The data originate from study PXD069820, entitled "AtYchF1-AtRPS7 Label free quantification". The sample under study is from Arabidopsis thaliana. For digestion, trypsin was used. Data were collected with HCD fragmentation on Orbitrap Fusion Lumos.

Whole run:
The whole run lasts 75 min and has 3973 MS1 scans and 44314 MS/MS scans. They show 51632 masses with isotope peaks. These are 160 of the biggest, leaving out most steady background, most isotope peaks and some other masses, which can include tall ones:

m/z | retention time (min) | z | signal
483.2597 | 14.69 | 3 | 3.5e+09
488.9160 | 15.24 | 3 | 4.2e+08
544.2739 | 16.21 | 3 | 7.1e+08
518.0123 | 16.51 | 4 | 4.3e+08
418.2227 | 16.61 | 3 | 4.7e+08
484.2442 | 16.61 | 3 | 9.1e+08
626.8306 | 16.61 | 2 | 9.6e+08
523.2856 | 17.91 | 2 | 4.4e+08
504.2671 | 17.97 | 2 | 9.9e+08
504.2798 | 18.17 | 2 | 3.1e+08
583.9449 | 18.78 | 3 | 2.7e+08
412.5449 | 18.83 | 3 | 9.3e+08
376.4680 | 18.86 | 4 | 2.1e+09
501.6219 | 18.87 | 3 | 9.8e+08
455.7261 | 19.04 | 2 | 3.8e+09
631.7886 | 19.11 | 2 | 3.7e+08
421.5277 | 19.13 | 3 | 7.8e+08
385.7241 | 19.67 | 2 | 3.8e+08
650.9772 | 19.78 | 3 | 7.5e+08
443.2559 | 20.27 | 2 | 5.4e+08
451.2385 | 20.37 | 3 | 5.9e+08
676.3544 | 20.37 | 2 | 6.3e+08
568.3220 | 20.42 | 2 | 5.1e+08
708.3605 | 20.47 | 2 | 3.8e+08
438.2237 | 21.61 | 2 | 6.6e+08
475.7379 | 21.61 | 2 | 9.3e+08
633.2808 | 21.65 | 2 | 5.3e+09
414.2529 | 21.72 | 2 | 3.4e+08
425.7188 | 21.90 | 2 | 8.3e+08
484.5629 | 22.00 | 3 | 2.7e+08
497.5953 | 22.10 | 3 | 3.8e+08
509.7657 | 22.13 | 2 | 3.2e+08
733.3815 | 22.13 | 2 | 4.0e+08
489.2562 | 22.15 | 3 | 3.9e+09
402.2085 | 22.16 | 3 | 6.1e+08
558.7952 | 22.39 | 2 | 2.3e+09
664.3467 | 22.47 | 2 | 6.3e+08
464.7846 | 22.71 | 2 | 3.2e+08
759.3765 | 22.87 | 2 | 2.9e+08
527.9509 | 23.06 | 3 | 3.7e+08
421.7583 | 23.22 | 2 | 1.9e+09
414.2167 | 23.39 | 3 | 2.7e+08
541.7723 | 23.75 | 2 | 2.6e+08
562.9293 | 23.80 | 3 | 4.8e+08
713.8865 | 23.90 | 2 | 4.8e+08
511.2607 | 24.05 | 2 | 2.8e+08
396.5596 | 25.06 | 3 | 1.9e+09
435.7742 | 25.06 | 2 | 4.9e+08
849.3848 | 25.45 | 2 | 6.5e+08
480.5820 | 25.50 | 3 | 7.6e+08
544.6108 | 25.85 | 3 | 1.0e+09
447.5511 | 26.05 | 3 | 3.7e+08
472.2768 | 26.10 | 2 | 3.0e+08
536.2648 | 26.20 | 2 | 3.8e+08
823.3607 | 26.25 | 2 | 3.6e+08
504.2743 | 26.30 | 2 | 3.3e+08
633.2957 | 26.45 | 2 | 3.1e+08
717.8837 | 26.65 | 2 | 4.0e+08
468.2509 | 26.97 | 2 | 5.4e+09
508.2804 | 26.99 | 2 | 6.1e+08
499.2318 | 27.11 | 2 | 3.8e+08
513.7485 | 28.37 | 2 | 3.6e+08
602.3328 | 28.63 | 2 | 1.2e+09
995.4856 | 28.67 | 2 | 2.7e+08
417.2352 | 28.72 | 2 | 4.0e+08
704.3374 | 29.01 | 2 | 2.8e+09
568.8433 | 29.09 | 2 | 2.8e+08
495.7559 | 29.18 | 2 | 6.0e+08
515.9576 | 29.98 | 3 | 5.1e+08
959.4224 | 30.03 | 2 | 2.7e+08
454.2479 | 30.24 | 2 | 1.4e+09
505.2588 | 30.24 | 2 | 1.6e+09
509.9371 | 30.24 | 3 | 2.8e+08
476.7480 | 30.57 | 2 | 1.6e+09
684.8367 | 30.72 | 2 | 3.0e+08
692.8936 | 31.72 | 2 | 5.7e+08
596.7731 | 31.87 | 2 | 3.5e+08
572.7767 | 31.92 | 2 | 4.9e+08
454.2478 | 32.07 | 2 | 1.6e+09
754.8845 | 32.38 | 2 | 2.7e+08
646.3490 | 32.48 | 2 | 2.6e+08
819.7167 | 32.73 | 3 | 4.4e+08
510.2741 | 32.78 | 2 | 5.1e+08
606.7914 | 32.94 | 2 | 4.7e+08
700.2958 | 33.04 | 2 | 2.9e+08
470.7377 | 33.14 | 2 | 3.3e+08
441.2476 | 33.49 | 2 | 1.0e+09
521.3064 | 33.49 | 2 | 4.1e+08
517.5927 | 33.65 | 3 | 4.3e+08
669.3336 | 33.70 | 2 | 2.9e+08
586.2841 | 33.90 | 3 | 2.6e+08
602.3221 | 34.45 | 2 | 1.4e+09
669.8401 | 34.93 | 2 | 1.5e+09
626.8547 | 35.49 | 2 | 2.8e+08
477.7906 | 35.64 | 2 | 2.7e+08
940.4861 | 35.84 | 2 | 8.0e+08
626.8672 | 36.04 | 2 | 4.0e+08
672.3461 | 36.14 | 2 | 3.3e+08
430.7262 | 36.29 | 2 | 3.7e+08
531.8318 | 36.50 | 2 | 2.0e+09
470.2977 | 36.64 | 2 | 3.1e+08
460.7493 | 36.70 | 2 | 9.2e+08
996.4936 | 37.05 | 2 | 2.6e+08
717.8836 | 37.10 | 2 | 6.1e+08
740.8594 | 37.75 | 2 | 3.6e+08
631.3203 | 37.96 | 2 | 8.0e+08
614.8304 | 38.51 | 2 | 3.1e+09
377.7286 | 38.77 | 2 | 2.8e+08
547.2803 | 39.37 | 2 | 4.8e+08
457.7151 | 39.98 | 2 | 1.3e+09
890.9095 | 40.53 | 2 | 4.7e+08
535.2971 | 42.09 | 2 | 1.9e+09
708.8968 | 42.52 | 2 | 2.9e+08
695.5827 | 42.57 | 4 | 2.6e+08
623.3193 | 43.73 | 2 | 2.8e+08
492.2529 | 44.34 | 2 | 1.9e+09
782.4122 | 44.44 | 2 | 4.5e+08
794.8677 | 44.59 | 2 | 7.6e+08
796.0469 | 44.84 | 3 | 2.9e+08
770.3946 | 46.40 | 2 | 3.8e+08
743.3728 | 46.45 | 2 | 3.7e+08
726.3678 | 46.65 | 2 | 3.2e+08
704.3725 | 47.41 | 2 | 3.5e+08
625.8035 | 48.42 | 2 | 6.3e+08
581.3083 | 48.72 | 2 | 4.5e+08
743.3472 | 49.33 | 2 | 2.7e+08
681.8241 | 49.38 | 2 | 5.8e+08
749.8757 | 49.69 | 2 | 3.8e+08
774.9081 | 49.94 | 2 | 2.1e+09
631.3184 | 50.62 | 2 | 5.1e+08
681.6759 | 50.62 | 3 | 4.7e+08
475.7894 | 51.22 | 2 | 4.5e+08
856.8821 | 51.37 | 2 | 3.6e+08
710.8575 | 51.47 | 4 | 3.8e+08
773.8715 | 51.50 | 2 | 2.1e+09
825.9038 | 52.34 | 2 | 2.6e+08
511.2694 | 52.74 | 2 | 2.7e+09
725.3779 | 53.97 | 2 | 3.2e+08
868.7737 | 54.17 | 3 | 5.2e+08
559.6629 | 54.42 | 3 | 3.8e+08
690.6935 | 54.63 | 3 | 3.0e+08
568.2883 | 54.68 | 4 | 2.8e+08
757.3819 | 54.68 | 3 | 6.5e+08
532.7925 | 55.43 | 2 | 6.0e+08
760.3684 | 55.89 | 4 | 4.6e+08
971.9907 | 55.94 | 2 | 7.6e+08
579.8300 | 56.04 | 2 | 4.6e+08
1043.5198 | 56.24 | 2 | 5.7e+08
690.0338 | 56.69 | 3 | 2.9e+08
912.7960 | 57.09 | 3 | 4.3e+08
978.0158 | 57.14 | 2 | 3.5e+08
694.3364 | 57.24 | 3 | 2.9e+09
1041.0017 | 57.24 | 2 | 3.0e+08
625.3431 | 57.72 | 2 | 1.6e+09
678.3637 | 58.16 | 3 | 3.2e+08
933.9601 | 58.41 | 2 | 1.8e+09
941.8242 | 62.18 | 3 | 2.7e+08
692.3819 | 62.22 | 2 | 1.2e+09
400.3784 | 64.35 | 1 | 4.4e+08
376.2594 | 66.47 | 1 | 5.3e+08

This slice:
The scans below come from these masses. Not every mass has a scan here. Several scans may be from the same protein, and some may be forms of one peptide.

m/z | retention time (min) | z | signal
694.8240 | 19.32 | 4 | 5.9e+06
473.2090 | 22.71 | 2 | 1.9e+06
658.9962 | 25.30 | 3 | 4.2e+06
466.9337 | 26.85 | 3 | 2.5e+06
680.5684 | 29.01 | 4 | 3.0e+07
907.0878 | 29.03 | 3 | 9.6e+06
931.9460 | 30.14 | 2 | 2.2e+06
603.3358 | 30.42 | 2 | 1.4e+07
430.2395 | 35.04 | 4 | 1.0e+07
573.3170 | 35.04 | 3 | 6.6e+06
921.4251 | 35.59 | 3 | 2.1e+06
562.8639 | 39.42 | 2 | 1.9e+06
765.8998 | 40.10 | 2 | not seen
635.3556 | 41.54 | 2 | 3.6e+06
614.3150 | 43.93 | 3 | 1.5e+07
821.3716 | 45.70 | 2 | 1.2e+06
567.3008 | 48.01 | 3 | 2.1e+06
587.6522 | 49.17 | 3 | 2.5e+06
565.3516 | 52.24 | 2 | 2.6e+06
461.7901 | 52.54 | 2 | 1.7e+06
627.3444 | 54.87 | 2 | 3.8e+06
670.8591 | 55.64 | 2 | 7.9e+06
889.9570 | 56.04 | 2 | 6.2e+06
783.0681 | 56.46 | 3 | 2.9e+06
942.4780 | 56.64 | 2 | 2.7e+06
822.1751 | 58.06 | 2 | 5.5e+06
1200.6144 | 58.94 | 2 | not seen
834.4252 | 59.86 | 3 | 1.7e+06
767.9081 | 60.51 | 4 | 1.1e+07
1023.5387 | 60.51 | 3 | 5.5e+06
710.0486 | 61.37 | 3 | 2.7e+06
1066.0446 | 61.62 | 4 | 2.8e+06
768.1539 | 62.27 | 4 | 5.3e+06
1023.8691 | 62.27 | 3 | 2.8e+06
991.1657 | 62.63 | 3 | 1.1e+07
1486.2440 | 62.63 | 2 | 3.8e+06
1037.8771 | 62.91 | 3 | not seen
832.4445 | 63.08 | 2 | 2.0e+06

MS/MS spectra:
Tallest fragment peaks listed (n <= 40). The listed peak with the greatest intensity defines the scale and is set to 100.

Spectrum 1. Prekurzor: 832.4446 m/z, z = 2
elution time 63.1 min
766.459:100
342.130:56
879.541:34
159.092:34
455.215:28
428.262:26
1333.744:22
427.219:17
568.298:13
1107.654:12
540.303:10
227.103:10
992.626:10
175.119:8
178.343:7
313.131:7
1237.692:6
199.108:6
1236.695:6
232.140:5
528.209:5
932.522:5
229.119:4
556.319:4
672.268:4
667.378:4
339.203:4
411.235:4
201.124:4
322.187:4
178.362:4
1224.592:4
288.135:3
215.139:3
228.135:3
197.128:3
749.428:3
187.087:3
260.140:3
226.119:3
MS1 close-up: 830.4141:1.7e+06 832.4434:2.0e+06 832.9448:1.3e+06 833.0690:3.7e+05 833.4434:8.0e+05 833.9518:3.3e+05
Peak annotations: none made
Candidate: no reliable match

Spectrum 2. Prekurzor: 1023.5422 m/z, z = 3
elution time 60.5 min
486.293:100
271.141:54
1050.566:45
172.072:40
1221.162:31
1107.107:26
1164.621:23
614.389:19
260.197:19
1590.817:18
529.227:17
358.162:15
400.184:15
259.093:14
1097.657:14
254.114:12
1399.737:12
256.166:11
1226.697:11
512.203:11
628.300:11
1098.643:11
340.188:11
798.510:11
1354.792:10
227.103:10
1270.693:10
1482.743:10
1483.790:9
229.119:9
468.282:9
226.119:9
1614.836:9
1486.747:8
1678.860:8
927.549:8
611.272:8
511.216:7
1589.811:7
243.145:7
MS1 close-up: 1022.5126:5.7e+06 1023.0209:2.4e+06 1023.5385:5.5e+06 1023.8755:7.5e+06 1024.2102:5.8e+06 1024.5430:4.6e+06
Peak annotations:
172.072	b2
227.103	internal-PE
229.119	internal-VE
243.145	a3
254.114	b3-NH3
259.093	internal-EE
260.197	y2
271.141	b3
340.188	internal-PEL
358.162	internal-VEE
400.184	b4
468.282	y4-H2O
486.293	y4
511.216	b5-H2O
512.203	b5-NH3
529.227	b5
611.272	b6-NH3
614.389	y5
628.300	b6
798.510	y7
927.549	y8
1050.566	y19++
1097.657	y10
1107.107	y20++
1164.621	y21++
1221.162	y22++
1226.697	y11
1270.693	y23++
1354.792	y12
1399.737	y25++
Candidate: NGVEEVLDLGPLSDFEKEGLEALKPELK
Confidence: 99%
Next best: none close
Source protein: Malate dehydrogenase 1, mitochondrial (At1g53240, Q9ZP06)

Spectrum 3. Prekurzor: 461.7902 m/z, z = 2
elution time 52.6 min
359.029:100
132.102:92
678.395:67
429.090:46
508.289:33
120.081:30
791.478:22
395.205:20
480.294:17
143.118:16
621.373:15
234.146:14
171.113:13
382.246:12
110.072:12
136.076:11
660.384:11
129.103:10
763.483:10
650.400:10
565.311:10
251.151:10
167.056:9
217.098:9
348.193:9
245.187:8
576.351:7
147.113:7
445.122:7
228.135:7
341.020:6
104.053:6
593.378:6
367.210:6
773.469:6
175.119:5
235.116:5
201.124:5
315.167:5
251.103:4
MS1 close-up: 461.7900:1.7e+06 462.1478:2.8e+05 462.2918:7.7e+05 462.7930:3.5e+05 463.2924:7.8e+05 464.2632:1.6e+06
Peak annotations:
110.072	imm. H
132.102	y1
143.118	internal-IG-CO
171.113	internal-IG
201.124	internal-TV
245.187	y2
251.151	internal-HL
367.210	a4
395.205	b4
480.294	a5
508.289	b5
593.378	a6
621.373	b6
650.400	a7
660.384	b7-H2O
678.395	b7
763.483	a8
773.469	b8-H2O
791.478	b8
Candidate: GTVHLIGLL
Confidence: 99%
Next best: none close
Source protein: Probable 2,3-bisphosphoglycerate-independent phosphoglycerate mutase 2 (PGM2, Q9M9K1)

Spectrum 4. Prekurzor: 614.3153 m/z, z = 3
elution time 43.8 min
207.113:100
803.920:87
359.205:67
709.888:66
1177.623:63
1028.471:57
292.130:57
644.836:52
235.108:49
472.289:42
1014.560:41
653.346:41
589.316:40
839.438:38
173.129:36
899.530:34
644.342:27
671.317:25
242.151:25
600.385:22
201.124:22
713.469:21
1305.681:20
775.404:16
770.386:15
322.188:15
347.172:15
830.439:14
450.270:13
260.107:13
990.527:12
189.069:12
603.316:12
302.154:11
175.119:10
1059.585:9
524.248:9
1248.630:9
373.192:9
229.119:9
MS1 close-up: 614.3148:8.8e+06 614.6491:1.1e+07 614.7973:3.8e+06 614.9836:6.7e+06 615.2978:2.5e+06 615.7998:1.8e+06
Peak annotations:
175.119	y1
189.069	internal-GM
207.113	a2
235.108	b2
242.151	internal-LQ
260.107	internal-AGM
292.130	b3
302.154	internal-GML
359.205	y3
373.192	internal-MLQ
450.270	y8++
472.289	y4
589.316	y10++
600.385	y5
644.342	y11-H2O++
644.836	y11-NH3++
653.346	y11++
709.888	y12++
713.469	y6
775.404	y13++
803.920	y14++
830.439	y15-H2O++
839.438	y15++
899.530	y8
1014.560	y9
1177.623	y10
1305.681	y11
Candidate: YAGMLQYDGELKLPSR
Confidence: 99%
Next best: none close
Source protein: Probable 2,3-bisphosphoglycerate-independent phosphoglycerate mutase 2 (PGM2, Q9M9K1) (or a close relative)
Probably co-isolated: TVEEVFSDFR (2+), giving b2 201.124, y2 322.188, y4 524.248, y5 671.317, y6 770.386, y8 1028.471

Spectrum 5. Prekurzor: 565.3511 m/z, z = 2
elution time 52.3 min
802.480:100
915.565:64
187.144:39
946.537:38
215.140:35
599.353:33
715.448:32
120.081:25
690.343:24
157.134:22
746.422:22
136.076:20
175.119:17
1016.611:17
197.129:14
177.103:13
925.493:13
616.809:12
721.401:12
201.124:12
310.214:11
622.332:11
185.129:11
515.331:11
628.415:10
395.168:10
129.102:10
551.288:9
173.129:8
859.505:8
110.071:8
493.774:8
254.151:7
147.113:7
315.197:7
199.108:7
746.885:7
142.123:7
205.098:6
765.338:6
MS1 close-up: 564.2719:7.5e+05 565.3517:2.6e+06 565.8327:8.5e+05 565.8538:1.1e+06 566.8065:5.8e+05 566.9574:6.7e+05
Peak annotations:
173.129	internal-IS-CO
175.119	y1
187.144	a2
197.129	b2-H2O
201.124	internal-IS
215.140	b2
310.214	b3-H2O
515.331	y4
628.415	y5
715.448	y6
802.480	y7
915.565	y8
1016.611	y9
Candidate: LTISSLNLLR
Confidence: 99%
Next best: none close
Source protein: At4g21445 (CRR9, Q8W1B3)

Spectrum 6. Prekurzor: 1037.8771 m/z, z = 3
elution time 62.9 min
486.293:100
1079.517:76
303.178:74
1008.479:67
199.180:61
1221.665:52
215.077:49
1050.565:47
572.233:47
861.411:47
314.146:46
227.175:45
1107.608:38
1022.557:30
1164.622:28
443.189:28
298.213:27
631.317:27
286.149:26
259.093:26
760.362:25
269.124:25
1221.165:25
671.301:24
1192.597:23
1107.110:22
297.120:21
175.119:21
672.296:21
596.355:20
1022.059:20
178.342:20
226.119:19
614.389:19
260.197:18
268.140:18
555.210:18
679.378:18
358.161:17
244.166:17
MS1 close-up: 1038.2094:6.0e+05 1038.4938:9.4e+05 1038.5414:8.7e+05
Peak annotations:
215.077	b2
260.197	y2
286.149	a3
297.120	b3-NH3
314.146	b3
358.161	internal-VEE
443.189	b4
486.293	y4
555.210	b5-NH3
572.233	b5
614.389	y5
671.301	b6
1022.059	y18++
1022.557	y18++ isotope
1050.565	y19++
1107.110	y20++
1107.608	y20++ isotope
1164.622	y21++
1221.165	y22++
1221.665	y22++ isotope
Candidate: [Carbamyl]-NGVEEVLDLGPLSDFEKEGLEALKPELK
Confidence: 35%
Next best: none close
Source protein: Malate dehydrogenase 1, mitochondrial (At1g53240, Q9ZP06), if the peptide is right

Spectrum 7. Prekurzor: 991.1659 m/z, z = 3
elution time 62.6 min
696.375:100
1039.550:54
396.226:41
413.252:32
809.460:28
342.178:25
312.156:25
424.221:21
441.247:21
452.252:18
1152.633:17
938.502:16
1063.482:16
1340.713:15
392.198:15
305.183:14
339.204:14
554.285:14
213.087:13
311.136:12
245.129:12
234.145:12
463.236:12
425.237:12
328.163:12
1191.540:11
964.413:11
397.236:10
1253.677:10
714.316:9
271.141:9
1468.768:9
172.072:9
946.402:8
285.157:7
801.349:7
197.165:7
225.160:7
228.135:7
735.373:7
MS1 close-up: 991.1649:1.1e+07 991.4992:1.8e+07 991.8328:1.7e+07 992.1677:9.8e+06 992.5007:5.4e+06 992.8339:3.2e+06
Peak annotations:
172.072	internal-NG
213.087	internal-PD
228.135	internal-LN
234.145	y2
245.129	internal-PF
271.141	internal-NGV
285.157	b3
305.183	y3
312.156	internal-VPD
342.178	b4
392.198	internal-PFF
396.226	y7-H2O++
413.252	a5
424.221	b5-NH3
441.247	b5
452.252	y4
463.236	internal-PFFA
554.285	internal-PDVIE
696.375	y6
714.316	internal-PDVIEC[Carbamidomethyl]
735.373	b8-NH3
809.460	y7
938.502	y8
1039.550	y9
1152.633	y10
1253.677	y11
1340.713	y12
1468.768	y13
Candidate: GLNGVPDVIEC[Carbamidomethyl]SYVQSTITELPFFASK
Confidence: 99%
Next best: none close
Source protein: Malate dehydrogenase 1, mitochondrial (At1g53240, Q9ZP06)

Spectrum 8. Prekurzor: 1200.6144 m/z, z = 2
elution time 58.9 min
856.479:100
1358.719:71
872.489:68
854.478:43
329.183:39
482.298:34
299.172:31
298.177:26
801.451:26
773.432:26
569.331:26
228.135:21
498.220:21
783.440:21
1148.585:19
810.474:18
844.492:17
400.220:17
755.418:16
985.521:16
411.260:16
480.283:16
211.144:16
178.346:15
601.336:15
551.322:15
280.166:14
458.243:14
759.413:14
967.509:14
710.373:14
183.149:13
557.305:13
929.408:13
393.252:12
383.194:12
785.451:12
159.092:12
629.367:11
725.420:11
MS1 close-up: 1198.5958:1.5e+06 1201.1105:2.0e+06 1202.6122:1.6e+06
Peak annotations:
159.092	imm. W
228.135	b2
299.172	b3
383.194	internal-PGLD
498.220	internal-PGLDD
856.479	y8
929.408	b8
967.509	y9-H2O
985.521	y9
1148.585	y10
1358.719	y12
Candidate: INAWNSDQLPIYEPGLDDIVK
Confidence: 90%
Next best: none close
Source protein: UDP-glucose 6-dehydrogenase 4 (UGD4, Q9FM01)

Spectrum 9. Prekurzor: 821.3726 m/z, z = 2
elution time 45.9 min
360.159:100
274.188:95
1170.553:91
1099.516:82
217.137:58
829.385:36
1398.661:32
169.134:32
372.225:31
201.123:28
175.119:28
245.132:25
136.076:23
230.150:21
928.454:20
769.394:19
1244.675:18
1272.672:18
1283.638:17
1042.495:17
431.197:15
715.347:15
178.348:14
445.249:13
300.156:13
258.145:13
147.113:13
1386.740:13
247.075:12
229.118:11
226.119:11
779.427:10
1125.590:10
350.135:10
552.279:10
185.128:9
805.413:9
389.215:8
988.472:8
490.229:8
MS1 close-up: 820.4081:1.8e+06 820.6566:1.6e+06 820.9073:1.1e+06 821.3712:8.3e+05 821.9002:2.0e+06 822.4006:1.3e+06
Peak annotations: none made
Candidate: unknown

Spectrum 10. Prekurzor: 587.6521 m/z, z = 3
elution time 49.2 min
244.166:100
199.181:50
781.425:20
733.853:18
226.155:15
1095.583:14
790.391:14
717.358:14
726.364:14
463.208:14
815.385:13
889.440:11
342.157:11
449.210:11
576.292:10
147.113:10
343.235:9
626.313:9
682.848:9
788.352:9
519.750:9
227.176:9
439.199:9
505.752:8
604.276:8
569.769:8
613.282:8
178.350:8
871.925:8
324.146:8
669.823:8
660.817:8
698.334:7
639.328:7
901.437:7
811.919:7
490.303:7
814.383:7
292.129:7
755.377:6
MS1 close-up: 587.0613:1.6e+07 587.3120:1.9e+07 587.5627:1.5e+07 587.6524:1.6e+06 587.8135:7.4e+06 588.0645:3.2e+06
Peak annotations:
814.383	y8
Candidate: [Carbamyl]-GTVHLIGLLSDGGVHSR
Confidence: 25%
Next best: none close
Source protein: Probable 2,3-bisphosphoglycerate-independent phosphoglycerate mutase 2 (PGM2, Q9M9K1), if the peptide is right

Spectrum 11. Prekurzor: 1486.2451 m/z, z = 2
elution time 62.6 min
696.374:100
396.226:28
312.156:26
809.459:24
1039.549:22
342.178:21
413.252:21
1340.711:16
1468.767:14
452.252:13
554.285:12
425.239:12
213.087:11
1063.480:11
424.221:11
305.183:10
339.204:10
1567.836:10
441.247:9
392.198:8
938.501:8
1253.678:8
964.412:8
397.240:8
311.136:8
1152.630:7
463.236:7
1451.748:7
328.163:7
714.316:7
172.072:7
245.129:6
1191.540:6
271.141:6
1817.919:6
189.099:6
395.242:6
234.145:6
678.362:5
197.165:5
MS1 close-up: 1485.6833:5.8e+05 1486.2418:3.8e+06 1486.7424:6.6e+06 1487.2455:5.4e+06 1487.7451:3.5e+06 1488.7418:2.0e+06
The same neutral mass as scan 7, in a different charge state and at about the same time. Recurring here: that scan's y6, y7, y8, y9, y10, y11, y12 and y13.
Peak annotations:
172.072	internal-NG
213.087	internal-PD
234.145	y2
245.129	internal-PF
271.141	internal-NGV
305.183	y3
312.156	internal-VPD
342.178	b4
392.198	internal-PFF
413.252	a5
424.221	b5-NH3
425.239	internal-PDVI
441.247	b5
452.252	y4
463.236	internal-PFFA
554.285	internal-PDVIE
678.362	y6-H2O
696.374	y6
714.316	internal-PDVIEC[Carbamidomethyl]
809.459	y7
938.501	y8
1039.549	y9
1152.630	y10
1253.678	y11
1340.711	y12
1451.748	y13-NH3
1468.767	y13
1567.836	y14
1817.919	y16
Candidate: GLNGVPDVIEC[Carbamidomethyl]SYVQSTITELPFFASK
Confidence: 99%
Next best: none close
Source protein: Malate dehydrogenase 1, mitochondrial (At1g53240, Q9ZP06)

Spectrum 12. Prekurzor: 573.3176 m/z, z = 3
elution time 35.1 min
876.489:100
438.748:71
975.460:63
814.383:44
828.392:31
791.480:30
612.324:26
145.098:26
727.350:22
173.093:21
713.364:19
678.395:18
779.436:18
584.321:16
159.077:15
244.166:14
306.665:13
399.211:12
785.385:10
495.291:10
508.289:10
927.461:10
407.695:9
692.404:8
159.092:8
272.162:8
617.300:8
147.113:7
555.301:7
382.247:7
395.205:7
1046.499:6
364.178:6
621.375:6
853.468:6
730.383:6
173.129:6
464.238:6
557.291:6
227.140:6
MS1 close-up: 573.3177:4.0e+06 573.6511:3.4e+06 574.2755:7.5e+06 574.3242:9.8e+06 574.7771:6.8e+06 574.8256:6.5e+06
Compared with scan 3, the neutral mass is about 795.37 Da heavier. Shared peaks include that scan's b4, b5, b6, b7 and b8. Moved by the same mass: scan 3's y1 to 927.461 (y9 here).
Peak annotations:
159.077	b2
306.665	y6++
364.178	y7++
395.205	b4
399.211	y3
407.695	y8++
464.238	y9++
508.289	b5
555.301	y5
612.324	y6
621.375	b6
678.395	b7
727.350	y7
791.480	b8
814.383	y8
927.461	y9
Candidate: GTVHLIGLLSDGGVHSR
Confidence: 99%
Next best: none close
Source protein: Probable 2,3-bisphosphoglycerate-independent phosphoglycerate mutase 2 (PGM2, Q9M9K1)
Probably co-isolated: TAFDEGPWPK (2+), giving y1 147.113, b2 173.093, y2 244.166, y5 584.321, y6 713.364, y7 828.392, y8 975.460, y9 1046.499

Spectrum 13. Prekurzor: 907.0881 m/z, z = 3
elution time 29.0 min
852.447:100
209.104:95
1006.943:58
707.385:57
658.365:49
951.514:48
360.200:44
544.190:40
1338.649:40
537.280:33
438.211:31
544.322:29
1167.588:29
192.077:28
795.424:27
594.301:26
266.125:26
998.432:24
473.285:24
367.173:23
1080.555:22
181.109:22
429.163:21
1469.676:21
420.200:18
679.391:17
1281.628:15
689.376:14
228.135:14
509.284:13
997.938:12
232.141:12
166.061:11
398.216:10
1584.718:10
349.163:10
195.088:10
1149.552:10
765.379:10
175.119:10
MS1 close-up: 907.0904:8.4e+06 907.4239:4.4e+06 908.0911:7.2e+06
Peak annotations:
175.119	y1
181.109	a2
195.088	internal-HG
209.104	b2
228.135	internal-AVG
232.141	y2
266.125	b3
349.163	b4-H2O
360.200	y4
367.173	b4
398.216	y8++
420.200	b5-H2O
429.163	internal-PSED
438.211	b5
473.285	y5
509.284	a6
537.280	b6
544.190	internal-PSEDD
544.322	y6
594.301	b7
658.365	y7
679.391	a8
689.376	b8-H2O
707.385	b8
795.424	y8
852.447	y9
951.514	y10
997.938	y20-H2O++
998.432	y20-NH3++
1006.943	y20++
1080.555	y11
1167.588	y12
1281.628	y13
1338.649	y14
1584.718	y16
Candidate: AHGTAVGLPSEDDMGNSEVGHNALGAGR
Confidence: 99%
Next best: none close
Source protein: Probable 2,3-bisphosphoglycerate-independent phosphoglycerate mutase 2 (PGM2, Q9M9K1) (or a close relative)

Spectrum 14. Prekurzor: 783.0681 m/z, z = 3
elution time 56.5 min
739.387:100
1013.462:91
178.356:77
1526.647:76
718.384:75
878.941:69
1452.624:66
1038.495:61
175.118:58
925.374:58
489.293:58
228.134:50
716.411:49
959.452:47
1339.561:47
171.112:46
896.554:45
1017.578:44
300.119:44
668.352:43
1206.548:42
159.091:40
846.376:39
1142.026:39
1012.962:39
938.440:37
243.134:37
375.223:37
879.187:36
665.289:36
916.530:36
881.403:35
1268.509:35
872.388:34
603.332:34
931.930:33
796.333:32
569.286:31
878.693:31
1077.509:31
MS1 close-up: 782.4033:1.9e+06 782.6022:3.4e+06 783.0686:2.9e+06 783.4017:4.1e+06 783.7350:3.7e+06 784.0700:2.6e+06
Peak annotations:
228.134	b2
300.119	internal-PSD
375.223	y3
569.286	b5
603.332	y5
668.352	b6
716.411	y6
739.387	b7
916.530	y8
1017.578	y9
1038.495	b10
Candidate: NLHGFVAPSDYETSLIEVVEK
Confidence: 99%
Next best: none close
Source protein: Probable 2,3-bisphosphoglycerate-independent phosphoglycerate mutase 2 (PGM2, Q9M9K1)

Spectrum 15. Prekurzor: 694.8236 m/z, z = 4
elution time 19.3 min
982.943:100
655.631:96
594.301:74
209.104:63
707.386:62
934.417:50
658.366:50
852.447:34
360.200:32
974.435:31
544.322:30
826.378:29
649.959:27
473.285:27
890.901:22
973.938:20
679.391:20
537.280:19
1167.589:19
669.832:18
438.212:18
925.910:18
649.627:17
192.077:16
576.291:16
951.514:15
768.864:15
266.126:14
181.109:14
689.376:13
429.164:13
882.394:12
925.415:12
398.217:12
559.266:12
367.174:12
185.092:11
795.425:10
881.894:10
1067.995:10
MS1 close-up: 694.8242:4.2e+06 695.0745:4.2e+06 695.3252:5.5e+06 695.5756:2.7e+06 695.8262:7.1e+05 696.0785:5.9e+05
Peak annotations: none made
Candidate: none found

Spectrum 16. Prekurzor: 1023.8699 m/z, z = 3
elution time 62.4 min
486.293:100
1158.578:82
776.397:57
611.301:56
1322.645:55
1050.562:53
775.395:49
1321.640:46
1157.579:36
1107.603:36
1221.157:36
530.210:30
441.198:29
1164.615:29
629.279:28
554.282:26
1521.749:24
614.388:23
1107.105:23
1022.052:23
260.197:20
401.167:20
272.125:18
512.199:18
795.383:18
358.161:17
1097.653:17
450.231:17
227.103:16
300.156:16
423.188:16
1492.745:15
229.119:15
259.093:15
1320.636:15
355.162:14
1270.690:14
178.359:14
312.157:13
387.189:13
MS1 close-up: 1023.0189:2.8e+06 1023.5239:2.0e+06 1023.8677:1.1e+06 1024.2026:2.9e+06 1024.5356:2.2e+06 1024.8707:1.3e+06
Against scan 2, the neutral mass is about 0.98 Da heavier. The peaks in common include that scan's y4, y5, y10, y19++, y20++, y21++, y22++ and y23++. Moved by the same mass: that scan's b3 to 272.125, b4 to 401.167, b5 to 530.210, b6 to 629.279.
Peak annotations:
260.197	y2
272.125	b3
300.156	internal-EGL
358.161	internal-VEE
387.189	internal-EKE
401.167	b4
486.293	y4
512.199	b5-H2O
530.210	b5
614.388	y5
629.279	b6
1022.052	y18++
1050.562	y19++
1097.653	y10
1107.105	y20++
1107.603	y20++ isotope
1164.615	y21++
1221.157	y22++
1270.690	y23++
Candidate: N[Deamidated]GVEEVLDLGPLSDFEKEGLEALKPELK
Confidence: 85%
Next best: none close
Source protein: Malate dehydrogenase 1, mitochondrial (At1g53240, Q9ZP06)

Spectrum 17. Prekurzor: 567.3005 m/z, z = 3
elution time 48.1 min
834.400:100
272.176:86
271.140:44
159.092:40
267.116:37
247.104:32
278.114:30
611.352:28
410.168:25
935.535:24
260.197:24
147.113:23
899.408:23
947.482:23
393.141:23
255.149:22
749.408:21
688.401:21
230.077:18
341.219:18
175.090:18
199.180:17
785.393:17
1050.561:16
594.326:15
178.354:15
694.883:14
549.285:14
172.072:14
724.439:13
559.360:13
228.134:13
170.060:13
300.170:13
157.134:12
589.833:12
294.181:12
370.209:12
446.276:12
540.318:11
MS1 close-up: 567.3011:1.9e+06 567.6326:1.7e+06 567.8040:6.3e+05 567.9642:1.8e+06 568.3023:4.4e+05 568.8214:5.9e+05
Peak annotations:
147.113	y1
159.092	imm. W
175.090	a2
260.197	y2
446.276	y3
559.360	y4
688.401	y5
749.408	y12++
899.408	b8
Candidate: AMVRDPDNLELWLK
Confidence: 99%
Next best: none close
Source protein: Oxaloacetate tautomerase FAHD1, mitochondrial (FAHD1, Q93ZE5)
Probably co-isolated: MYEVKDPNAIFVFK (3+), giving y2 294.181, y4 540.318, y6 724.439, y8 935.535, y9 1050.561

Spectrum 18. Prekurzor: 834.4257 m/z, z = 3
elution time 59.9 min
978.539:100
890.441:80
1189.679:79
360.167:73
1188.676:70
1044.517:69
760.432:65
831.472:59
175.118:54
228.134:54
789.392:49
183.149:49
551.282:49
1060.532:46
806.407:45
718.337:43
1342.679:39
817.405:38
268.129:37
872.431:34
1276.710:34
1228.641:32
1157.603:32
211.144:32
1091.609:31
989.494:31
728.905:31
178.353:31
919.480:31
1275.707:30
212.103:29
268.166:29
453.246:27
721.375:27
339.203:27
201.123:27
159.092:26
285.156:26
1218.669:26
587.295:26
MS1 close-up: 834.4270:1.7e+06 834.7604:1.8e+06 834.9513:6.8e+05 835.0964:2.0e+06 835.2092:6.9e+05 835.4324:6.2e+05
Peak annotations:
268.166	internal-PGL
285.156	internal-ANV
339.203	internal-PGLA
360.167	y3
453.246	internal-PGLAN
587.295	y5
718.337	y6
721.375	b13++
789.392	b6
817.405	y7
872.431	b7-H2O
890.441	b7
989.494	y9
1044.517	b9
1060.532	y10
1157.603	b10
1228.641	b11
1342.679	b12
Candidate: FRQDIETPGLANVAATVMNLHGF
Confidence: 99%
Next best: none close
Source protein: Probable 2,3-bisphosphoglycerate-independent phosphoglycerate mutase 2 (PGM2, Q9M9K1)

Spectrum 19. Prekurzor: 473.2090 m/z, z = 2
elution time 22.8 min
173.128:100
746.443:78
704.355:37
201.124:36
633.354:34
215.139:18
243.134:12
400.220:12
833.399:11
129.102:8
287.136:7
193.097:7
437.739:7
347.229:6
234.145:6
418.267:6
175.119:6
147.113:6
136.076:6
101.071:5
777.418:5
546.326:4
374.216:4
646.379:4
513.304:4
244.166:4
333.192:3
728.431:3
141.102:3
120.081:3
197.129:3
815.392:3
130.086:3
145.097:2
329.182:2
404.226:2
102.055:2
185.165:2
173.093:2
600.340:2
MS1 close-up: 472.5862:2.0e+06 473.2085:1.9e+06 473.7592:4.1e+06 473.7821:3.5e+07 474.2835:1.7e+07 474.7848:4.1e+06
Peak annotations:
129.102	y1-H2O
130.086	y1-NH3
136.076	imm. Y
147.113	y1
193.097	a2
333.192	y2
Candidate: GYNYDWK
Confidence: 90%
Next best: none close
Source protein: Phenylalanine--tRNA ligase alpha subunit, cytoplasmic (At4g39280, Q9T034)
Probably co-isolated: TVISQALSK (2+), giving b2 201.124, y2 234.145, y3 347.229, y4 418.267, y5 546.326, b6 600.340, y6 633.354, y7 746.443

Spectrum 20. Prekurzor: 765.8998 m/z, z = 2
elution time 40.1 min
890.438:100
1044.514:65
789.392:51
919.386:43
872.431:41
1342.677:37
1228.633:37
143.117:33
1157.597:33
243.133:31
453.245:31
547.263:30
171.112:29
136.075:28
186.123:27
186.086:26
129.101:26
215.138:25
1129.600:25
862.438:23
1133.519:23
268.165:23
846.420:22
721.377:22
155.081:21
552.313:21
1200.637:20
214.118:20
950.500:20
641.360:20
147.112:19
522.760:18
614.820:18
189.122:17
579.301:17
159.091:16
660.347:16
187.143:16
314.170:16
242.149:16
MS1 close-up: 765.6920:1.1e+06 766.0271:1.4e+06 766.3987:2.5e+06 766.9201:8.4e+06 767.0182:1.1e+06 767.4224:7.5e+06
Relative to scan 18, this peptide measures about 970.47 Da lighter. Shared peaks include scan 18's b6, b7, b9, b10, b11, b12 and b13++.
Peak annotations:
155.081	internal-PG
171.112	y2-H2O
186.086	internal-AN
186.123	internal-NV-CO
189.122	y2
214.118	internal-NV
215.138	internal-IE-CO
242.149	internal-GLA
243.133	internal-IE
268.165	internal-PGL
453.245	internal-PGLAN
522.760	b9++
547.263	b4
552.313	internal-PGLANV
579.301	b10++
614.820	b11++
641.360	y7
660.347	b5
721.377	b13++
789.392	b6
862.438	a7
872.431	b7-H2O
890.438	b7
1044.514	b9
1129.600	a10
1157.597	b10
1200.637	a11
1228.633	b11
1342.677	b12
Candidate: FRQDIETPGLANVA
Confidence: 99%
Next best: none close
Source protein: Probable 2,3-bisphosphoglycerate-independent phosphoglycerate mutase 2 (PGM2, Q9M9K1)

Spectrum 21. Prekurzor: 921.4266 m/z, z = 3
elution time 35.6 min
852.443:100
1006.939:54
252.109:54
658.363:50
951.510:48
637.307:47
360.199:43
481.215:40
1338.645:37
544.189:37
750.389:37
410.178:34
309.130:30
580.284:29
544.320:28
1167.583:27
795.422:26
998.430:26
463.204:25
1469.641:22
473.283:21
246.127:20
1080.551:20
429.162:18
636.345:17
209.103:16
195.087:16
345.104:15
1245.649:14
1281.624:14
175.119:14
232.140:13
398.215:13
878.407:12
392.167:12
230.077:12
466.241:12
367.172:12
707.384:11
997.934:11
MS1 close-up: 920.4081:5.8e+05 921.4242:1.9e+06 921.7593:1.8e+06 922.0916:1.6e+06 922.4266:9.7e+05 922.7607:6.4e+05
Relative to scan 13, the neutral mass is about 43.02 Da heavier. Recurring here: scan 13's y8++, y9, y10, y11, y12, y13, y14 and y20++. Moved by the same mass: scan 13's b4 to 410.178, b5 to 481.215, b6 to 580.284, b7 to 637.307, b8 to 750.389.
Peak annotations:
175.119	y1
195.087	internal-HG
232.140	y2
252.109	b2
309.130	b3
360.199	y4
367.172	internal-HGTA
392.167	b4-H2O
398.215	y8++
410.178	b4
429.162	internal-PSED
463.204	b5-H2O
473.283	y5
481.215	b5
544.189	internal-PSEDD
544.320	y6
580.284	b6
637.307	b7
658.363	y7
750.389	b8
795.422	y8
852.443	y9
951.510	y10
997.934	y20-H2O++
998.430	y20-NH3++
1006.939	y20++
1080.551	y11
1167.583	y12
1281.624	y13
1338.645	y14
Candidate: [Carbamyl]-AHGTAVGLPSEDDMGNSEVGHNALGAGR
Confidence: 90%
Next best: none close
Source protein: Probable 2,3-bisphosphoglycerate-independent phosphoglycerate mutase 2 (PGM2, Q9M9K1) (or a close relative)

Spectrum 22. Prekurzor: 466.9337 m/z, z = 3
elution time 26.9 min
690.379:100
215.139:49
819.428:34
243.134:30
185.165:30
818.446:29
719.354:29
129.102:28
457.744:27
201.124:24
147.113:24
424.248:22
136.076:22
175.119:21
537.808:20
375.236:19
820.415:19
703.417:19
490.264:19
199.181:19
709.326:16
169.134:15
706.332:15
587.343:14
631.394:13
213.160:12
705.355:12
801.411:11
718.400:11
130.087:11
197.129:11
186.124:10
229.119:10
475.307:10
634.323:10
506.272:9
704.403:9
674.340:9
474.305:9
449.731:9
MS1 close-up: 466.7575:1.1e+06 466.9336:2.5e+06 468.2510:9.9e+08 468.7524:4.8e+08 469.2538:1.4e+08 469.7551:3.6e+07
Peak annotations:
129.102	y1-H2O
130.087	y1-NH3
147.113	y1
424.248	y12+++
537.808	y10++
587.343	y11++
Candidate: GAPVDAGHLHALLK
Confidence: 60%
Next best: none close
Source protein: Phenylalanine--tRNA ligase alpha subunit, cytoplasmic (At4g39280, Q9T034), if the peptide is right

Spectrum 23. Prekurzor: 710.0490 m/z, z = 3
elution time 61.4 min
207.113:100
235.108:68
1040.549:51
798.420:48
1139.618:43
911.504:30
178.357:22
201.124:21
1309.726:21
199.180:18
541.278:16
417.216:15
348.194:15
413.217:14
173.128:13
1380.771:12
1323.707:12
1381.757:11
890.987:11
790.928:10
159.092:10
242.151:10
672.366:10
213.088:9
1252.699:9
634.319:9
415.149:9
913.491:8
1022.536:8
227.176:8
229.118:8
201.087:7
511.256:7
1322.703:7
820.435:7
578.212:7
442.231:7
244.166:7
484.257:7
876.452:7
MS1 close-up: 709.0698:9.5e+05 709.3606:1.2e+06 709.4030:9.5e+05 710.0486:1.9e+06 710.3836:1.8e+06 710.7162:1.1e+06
Peak annotations:
173.128	internal-LS-CO
201.087	internal-AE
201.124	internal-LS
207.113	y3++
235.108	b2
242.151	internal-AGL
348.194	b3
413.217	y3
417.216	b4-H2O
484.257	y4
541.278	y5
790.928	y16++
798.420	y8
876.452	b9
890.987	y18++
911.504	y9
1022.536	y10-H2O
1040.549	y10
1139.618	y11
1252.699	y12
1309.726	y13
1380.771	y14
Candidate: SFLSLAEAGLVEISGLGAHEK
Confidence: 99%
Next best: none close
Source protein: At4g21445 (CRR9, Q8W1B3)

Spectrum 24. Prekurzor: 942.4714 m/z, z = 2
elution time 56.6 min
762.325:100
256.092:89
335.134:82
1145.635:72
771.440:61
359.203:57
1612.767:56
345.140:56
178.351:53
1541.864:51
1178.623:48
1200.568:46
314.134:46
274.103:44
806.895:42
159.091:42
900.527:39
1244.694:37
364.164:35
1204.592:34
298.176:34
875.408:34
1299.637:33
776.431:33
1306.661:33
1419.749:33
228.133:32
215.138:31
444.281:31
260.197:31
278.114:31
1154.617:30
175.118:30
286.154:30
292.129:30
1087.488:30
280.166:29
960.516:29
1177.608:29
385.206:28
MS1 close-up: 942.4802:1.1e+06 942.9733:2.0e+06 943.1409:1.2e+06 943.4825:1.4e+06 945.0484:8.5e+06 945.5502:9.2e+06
Peak annotations:
175.118	y1
278.114	b2
335.134	b3
359.203	y3
1177.608	y10
Candidate: [Carbamyl]-YAGMLQYDGELKLPSR
Confidence: 35%
Next best: none close
Source protein: Probable 2,3-bisphosphoglycerate-independent phosphoglycerate mutase 2 (PGM2, Q9M9K1) (or a close relative), if the peptide is right

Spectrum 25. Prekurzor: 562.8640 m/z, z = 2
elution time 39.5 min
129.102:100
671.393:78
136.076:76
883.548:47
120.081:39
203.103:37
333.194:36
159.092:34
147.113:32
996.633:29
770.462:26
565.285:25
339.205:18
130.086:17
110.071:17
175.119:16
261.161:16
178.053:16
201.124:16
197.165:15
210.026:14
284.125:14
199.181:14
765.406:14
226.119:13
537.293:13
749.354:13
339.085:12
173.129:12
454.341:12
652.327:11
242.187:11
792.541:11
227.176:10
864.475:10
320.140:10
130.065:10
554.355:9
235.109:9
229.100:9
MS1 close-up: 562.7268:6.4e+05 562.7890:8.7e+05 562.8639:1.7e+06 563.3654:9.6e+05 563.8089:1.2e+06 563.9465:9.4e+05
Peak annotations:
129.102	y1-H2O
130.086	y1-NH3
147.113	y1
159.092	imm. W
242.187	b2
333.194	y2
339.205	internal-PQI
454.341	b4
554.355	p-NH3++
671.393	y5
770.462	y6
792.541	b7
883.548	y7
996.633	y8
Candidate: KLIVPQIWK
Confidence: 99%
Next best: none close
Source protein: Phenylalanine--tRNA ligase alpha subunit, cytoplasmic (At4g39280, Q9T034)

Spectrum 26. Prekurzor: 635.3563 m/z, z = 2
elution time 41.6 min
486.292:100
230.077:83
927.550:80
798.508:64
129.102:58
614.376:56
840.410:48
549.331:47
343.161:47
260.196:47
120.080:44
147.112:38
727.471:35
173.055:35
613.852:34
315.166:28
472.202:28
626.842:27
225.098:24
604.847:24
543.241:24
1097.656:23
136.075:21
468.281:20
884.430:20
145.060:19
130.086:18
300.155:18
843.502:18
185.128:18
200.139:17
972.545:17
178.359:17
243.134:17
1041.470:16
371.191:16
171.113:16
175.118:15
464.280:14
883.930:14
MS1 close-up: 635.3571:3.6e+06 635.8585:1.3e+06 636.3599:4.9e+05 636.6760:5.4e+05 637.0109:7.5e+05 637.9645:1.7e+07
Against scan 2, this peptide measures about 1798.91 Da lighter. Shared peaks include scan 2's y2, y4, y7, y8 and y10.
Peak annotations:
129.102	y1-H2O
130.086	y1-NH3
145.060	a1
147.112	y1
171.113	internal-GL
173.055	b1
185.128	internal-AL
230.077	b2
243.134	internal-LE
260.196	y2
300.155	internal-GLE
315.166	a3
343.161	b3
371.191	internal-GLEA
464.280	y8++
468.281	y4-H2O
472.202	b4
486.292	y4
543.241	b5
549.331	y10++
626.842	p-NH3++
727.471	y6
798.508	y7
927.550	y8
1097.656	y10
Candidate: [Carbamyl]-EGLEALKPELK
Confidence: 90%
Next best: none close
Source protein: Malate dehydrogenase 1, mitochondrial (At1g53240, Q9ZP06)

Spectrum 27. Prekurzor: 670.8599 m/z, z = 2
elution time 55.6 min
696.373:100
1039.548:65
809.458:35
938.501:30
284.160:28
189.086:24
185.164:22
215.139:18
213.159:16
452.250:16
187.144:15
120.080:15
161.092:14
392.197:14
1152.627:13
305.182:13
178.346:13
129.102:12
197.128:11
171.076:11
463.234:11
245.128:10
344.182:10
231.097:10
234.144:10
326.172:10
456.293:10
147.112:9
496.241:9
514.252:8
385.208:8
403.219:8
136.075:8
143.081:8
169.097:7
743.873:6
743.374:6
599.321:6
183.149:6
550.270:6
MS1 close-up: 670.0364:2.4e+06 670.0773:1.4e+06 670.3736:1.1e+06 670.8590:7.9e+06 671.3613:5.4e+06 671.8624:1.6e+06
Compared with scan 11, this peptide measures about 1630.77 Da lighter. Shared peaks include that scan's y2, y3, y4, y6, y7, y8, y9 and y10.
Peak annotations:
120.080	imm. F
129.102	y1-H2O
147.112	y1
161.092	a2
171.076	b2-H2O
187.144	internal-TI-CO
189.086	b2
197.128	internal-TI-H2O
215.139	internal-TI
231.097	internal-TE
234.144	y2
245.128	internal-PF
284.160	b3-H2O
305.182	y3
326.172	internal-ITE-H2O
344.182	internal-ITE
385.208	b4-H2O
392.197	internal-PFF
403.219	b4
452.250	y4
463.234	internal-PFFA
514.252	b5-H2O
599.321	y5
696.373	y6
809.458	y7
938.501	y8
1039.548	y9
1152.627	y10
Candidate: STITELPFFASK
Confidence: 99%
Next best: none close
Source protein: Malate dehydrogenase 1, mitochondrial (At1g53240, Q9ZP06) (or a close relative)

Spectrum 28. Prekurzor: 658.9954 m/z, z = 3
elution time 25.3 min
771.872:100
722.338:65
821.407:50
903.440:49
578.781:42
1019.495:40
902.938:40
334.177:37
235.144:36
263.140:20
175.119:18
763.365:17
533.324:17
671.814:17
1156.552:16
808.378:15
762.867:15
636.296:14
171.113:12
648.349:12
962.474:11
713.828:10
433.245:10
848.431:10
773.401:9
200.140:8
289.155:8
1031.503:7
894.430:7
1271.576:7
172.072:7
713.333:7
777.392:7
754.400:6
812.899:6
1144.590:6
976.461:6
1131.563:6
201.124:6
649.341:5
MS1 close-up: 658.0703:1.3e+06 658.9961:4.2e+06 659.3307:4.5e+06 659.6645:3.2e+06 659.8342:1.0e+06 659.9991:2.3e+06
Peak annotations:
171.113	b2
172.072	internal-GN
175.119	y1
201.124	internal-VT
235.144	internal-YV-CO
263.140	internal-YV
334.177	b3
433.245	b4
533.324	y4
578.781	y10++
636.296	y11++
648.349	y5
671.814	y12++
713.333	y13-H2O++
713.828	y13-NH3++
722.338	y13++
762.867	y14-H2O++
763.365	y14-NH3++
771.872	y14++
777.392	y6
812.899	y15-NH3++
821.407	y15++
848.431	y7
894.430	y16-NH3++
902.938	y16++
903.440	y16++ isotope
962.474	y8
1019.495	y9
1156.552	y10
1271.576	y11
Candidate: GIYVVTADHGNAEDMVKR
Confidence: 99%
Next best: none close
Source protein: Probable 2,3-bisphosphoglycerate-independent phosphoglycerate mutase 2 (PGM2, Q9M9K1) (or a close relative)

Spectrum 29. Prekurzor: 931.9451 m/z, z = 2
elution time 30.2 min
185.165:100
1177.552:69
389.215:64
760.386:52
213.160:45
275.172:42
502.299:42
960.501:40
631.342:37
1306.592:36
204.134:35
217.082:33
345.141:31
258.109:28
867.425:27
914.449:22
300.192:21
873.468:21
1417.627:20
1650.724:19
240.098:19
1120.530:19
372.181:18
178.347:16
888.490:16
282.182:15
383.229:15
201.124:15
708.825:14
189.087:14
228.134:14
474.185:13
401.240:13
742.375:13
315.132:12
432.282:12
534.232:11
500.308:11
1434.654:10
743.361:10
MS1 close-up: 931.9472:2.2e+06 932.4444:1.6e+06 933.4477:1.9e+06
Peak annotations:
185.165	a2
189.087	internal-SE-CO
201.124	internal-IS
204.134	y2
213.160	b2
217.082	internal-SE
228.134	internal-LN
240.098	internal-EQ-H2O
258.109	internal-EQ
275.172	y3
282.182	b3-H2O
300.192	b3
315.132	internal-QEG
345.141	internal-SEQ
389.215	y4
474.185	internal-SEQE
502.299	y5
631.342	y6
708.825	y13-H2O++
742.375	y7-H2O
743.361	b7
760.386	y7
873.468	y8
960.501	y9
1120.530	y10
1177.552	y11
1306.592	y12
1417.627	y13-NH3
1434.654	y13
1650.724	y15
Candidate: VISEQEGC[Carbamidomethyl]SIEELNAGK
Confidence: 99%
Next best: none close
Source protein: At4g21445 (CRR9, Q8W1B3)

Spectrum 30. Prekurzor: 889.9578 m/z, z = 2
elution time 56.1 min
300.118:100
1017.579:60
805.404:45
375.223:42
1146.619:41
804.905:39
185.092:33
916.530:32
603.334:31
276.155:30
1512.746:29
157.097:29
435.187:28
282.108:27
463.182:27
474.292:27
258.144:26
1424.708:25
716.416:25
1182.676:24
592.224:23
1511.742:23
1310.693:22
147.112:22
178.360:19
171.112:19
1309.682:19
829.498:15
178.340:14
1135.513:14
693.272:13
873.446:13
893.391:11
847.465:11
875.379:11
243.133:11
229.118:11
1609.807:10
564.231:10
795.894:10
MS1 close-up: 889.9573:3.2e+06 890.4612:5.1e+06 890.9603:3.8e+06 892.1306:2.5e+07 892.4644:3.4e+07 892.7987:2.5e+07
Against scan 14, this peptide measures about 568.28 Da lighter. The peaks in common include scan 14's y3, y5, y6, y8 and y9.
Peak annotations:
147.112	y1
157.097	internal-PS-CO
171.112	b2
185.092	internal-PS
229.118	internal-EV
243.133	internal-IE
258.144	y2-H2O
276.155	y2
282.108	internal-PSD-H2O
300.118	internal-PSD
375.223	y3
463.182	internal-PSDY
474.292	y4
592.224	internal-PSDYE
603.334	y5
693.272	internal-PSDYET
716.416	y6
795.894	y14-H2O++
804.905	y14++
805.404	y14++ isotope
829.498	y7
916.530	y8
1017.579	y9
1146.619	y10
1309.682	y11
1310.693	y11 isotope
1424.708	y12
1511.742	y13
1512.746	y13 isotope
Candidate: VAPSDYETSLIEVVEK
Confidence: 99%
Next best: none close
Source protein: Probable 2,3-bisphosphoglycerate-independent phosphoglycerate mutase 2 (PGM2, Q9M9K1)

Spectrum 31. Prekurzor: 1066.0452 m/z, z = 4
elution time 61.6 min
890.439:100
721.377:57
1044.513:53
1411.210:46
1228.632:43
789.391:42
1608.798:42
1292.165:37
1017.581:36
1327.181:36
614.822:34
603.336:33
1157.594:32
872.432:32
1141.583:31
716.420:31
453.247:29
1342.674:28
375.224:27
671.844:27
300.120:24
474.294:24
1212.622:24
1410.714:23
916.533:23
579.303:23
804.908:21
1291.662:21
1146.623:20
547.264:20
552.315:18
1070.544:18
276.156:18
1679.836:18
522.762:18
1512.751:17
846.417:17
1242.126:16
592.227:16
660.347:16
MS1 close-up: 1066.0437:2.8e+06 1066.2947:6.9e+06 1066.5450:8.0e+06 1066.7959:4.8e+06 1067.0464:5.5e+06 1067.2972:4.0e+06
Against scan 18, the neutral mass is about 1759.90 Da heavier. The peaks in common include scan 18's b6, b7, b9, b10, b11, b12 and b13++.
Peak annotations:
276.156	y2
300.120	internal-PSD
375.224	y3
453.247	internal-PGLAN
474.294	y4
522.762	b9++
547.264	b4
552.315	internal-PGLANV
579.303	b10++
592.227	internal-PSDYE
603.336	y5
614.822	b11++
660.347	b5
671.844	b12++
716.420	y6
721.377	b13++
789.391	b6
804.908	y14++
872.432	b7-H2O
890.439	b7
916.533	y8
1017.581	y9
1044.513	b9
1146.623	y10
1157.594	b10
1228.632	b11
1242.126	b23++
1291.662	b24++
1292.165	b24++ isotope
1327.181	b25++
1342.674	b12
1410.714	y26++
1411.210	y26++ isotope
1608.798	y14
1679.836	y15
Candidate: FRQDIETPGLANVAATVMNLHGFVAPSDYETSLIEVVEK
Confidence: 99%
Next best: none close
Source protein: Probable 2,3-bisphosphoglycerate-independent phosphoglycerate mutase 2 (PGM2, Q9M9K1)

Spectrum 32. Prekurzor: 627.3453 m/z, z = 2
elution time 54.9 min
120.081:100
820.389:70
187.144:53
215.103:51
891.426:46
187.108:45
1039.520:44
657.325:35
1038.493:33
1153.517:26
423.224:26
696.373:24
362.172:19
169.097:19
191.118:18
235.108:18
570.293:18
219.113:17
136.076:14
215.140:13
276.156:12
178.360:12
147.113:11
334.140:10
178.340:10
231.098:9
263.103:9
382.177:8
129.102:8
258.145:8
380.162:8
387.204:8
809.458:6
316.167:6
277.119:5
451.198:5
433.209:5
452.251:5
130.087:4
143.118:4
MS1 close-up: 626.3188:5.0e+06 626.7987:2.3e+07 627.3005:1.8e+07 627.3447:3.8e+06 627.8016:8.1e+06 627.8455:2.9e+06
Compared with scan 27, this peptide measures about 87.03 Da lighter. The peaks in common include scan 27's y1, y4, y6 and y7.
Peak annotations:
120.081	imm. F
129.102	y1-H2O
130.087	y1-NH3
147.113	y1
187.144	a2
215.140	b2
452.251	y4
696.373	y6
809.458	y7
Candidate: TITELPFFASK
Confidence: 80%
Next best: none close
Source protein: Malate dehydrogenase 1, mitochondrial (At1g53240, Q9ZP06) (or a close relative), if the peptide is right

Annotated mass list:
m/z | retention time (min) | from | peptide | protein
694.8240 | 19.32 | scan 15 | no label | -
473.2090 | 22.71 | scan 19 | GYNYDWK | At4g39280
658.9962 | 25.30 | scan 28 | GIYVVTADHGNAEDMVKR | PGM2 (or a close relative)
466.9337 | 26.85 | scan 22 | GAPVDAGHLHALLK (uncertain) | At4g39280, if the peptide is right
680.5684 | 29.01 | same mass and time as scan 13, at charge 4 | AHGTAVGLPSEDDMGNSEVGHNALGAGR | PGM2 (or a close relative)
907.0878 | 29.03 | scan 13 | AHGTAVGLPSEDDMGNSEVGHNALGAGR | PGM2 (or a close relative)
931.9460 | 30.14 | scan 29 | VISEQEGC[Carbamidomethyl]SIEELNAGK | CRR9
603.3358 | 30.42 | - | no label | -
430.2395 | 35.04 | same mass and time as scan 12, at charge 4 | GTVHLIGLLSDGGVHSR | PGM2
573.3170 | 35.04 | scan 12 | GTVHLIGLLSDGGVHSR | PGM2
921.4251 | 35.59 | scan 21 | [Carbamyl]-AHGTAVGLPSEDDMGNSEVGHNALGAGR | PGM2 (or a close relative)
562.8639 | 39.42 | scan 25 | KLIVPQIWK | At4g39280
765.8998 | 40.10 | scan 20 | FRQDIETPGLANVA | PGM2
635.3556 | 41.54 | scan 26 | [Carbamyl]-EGLEALKPELK | At1g53240
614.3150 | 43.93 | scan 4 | YAGMLQYDGELKLPSR | PGM2 (or a close relative)
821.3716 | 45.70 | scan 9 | no label | -
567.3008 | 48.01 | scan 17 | AMVRDPDNLELWLK | FAHD1
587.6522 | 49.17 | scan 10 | [Carbamyl]-GTVHLIGLLSDGGVHSR (only a guess) | PGM2, if the peptide is right
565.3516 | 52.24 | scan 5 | LTISSLNLLR | CRR9
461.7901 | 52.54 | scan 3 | GTVHLIGLL | PGM2
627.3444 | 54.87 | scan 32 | TITELPFFASK (uncertain) | At1g53240 (or a close relative), if the peptide is right
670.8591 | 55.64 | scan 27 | STITELPFFASK | At1g53240 (or a close relative)
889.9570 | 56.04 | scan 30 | VAPSDYETSLIEVVEK | PGM2
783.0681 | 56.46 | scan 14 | NLHGFVAPSDYETSLIEVVEK | PGM2
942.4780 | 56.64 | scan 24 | [Carbamyl]-YAGMLQYDGELKLPSR (only a guess) | PGM2 (or a close relative), if the peptide is right
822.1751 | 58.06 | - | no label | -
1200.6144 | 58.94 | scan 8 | INAWNSDQLPIYEPGLDDIVK | UGD4
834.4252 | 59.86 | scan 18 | FRQDIETPGLANVAATVMNLHGF | PGM2
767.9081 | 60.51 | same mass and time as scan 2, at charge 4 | NGVEEVLDLGPLSDFEKEGLEALKPELK | At1g53240
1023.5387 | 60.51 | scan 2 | NGVEEVLDLGPLSDFEKEGLEALKPELK | At1g53240
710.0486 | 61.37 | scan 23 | SFLSLAEAGLVEISGLGAHEK | CRR9
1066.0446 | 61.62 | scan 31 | FRQDIETPGLANVAATVMNLHGFVAPSDYETSLIEVVEK | PGM2
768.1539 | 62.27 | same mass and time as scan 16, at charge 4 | N[Deamidated]GVEEVLDLGPLSDFEKEGLEALKPELK | At1g53240
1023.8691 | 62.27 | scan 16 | N[Deamidated]GVEEVLDLGPLSDFEKEGLEALKPELK | At1g53240
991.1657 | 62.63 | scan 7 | GLNGVPDVIEC[Carbamidomethyl]SYVQSTITELPFFASK | At1g53240
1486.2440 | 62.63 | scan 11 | GLNGVPDVIEC[Carbamidomethyl]SYVQSTITELPFFASK | At1g53240
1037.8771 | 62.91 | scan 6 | [Carbamyl]-NGVEEVLDLGPLSDFEKEGLEALKPELK (only a guess) | At1g53240, if the peptide is right
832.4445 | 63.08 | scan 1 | no label | -

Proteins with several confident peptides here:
- Scans 2, 7, 11, 16, 26 and 27: 4 peptides of Malate dehydrogenase 1, mitochondrial (At1g53240, Q9ZP06). These scans cover residues 270-296 and 302-329 of its 341 residues. 1 of the peptides could also come from a close relative. Scans 6 and 32 may belong here too.
- Scans 3, 4, 12, 13, 14, 18, 20, 21, 28, 30 and 31: 10 peptides of Probable 2,3-bisphosphoglycerate-independent phosphoglycerate mutase 2 (PGM2, Q9M9K1). These scans cover residues 66-93, 127-143, 316-331, 465-482 and 522-560 of its 560 residues. 3 of the peptides could also come from a close relative. Scans 10 and 24 may belong here too.
- Scans 5, 23 and 29: 3 peptides of At4g21445 (CRR9, Q8W1B3). These scans cover residues 73-93 and 98-124 of its 154 residues.
- Scans 19 and 25: 2 peptides of Phenylalanine--tRNA ligase alpha subunit, cytoplasmic (At4g39280, Q9T034). These scans cover residues 154-162 and 298-304 of its 485 residues. Scan 22 may belong here too.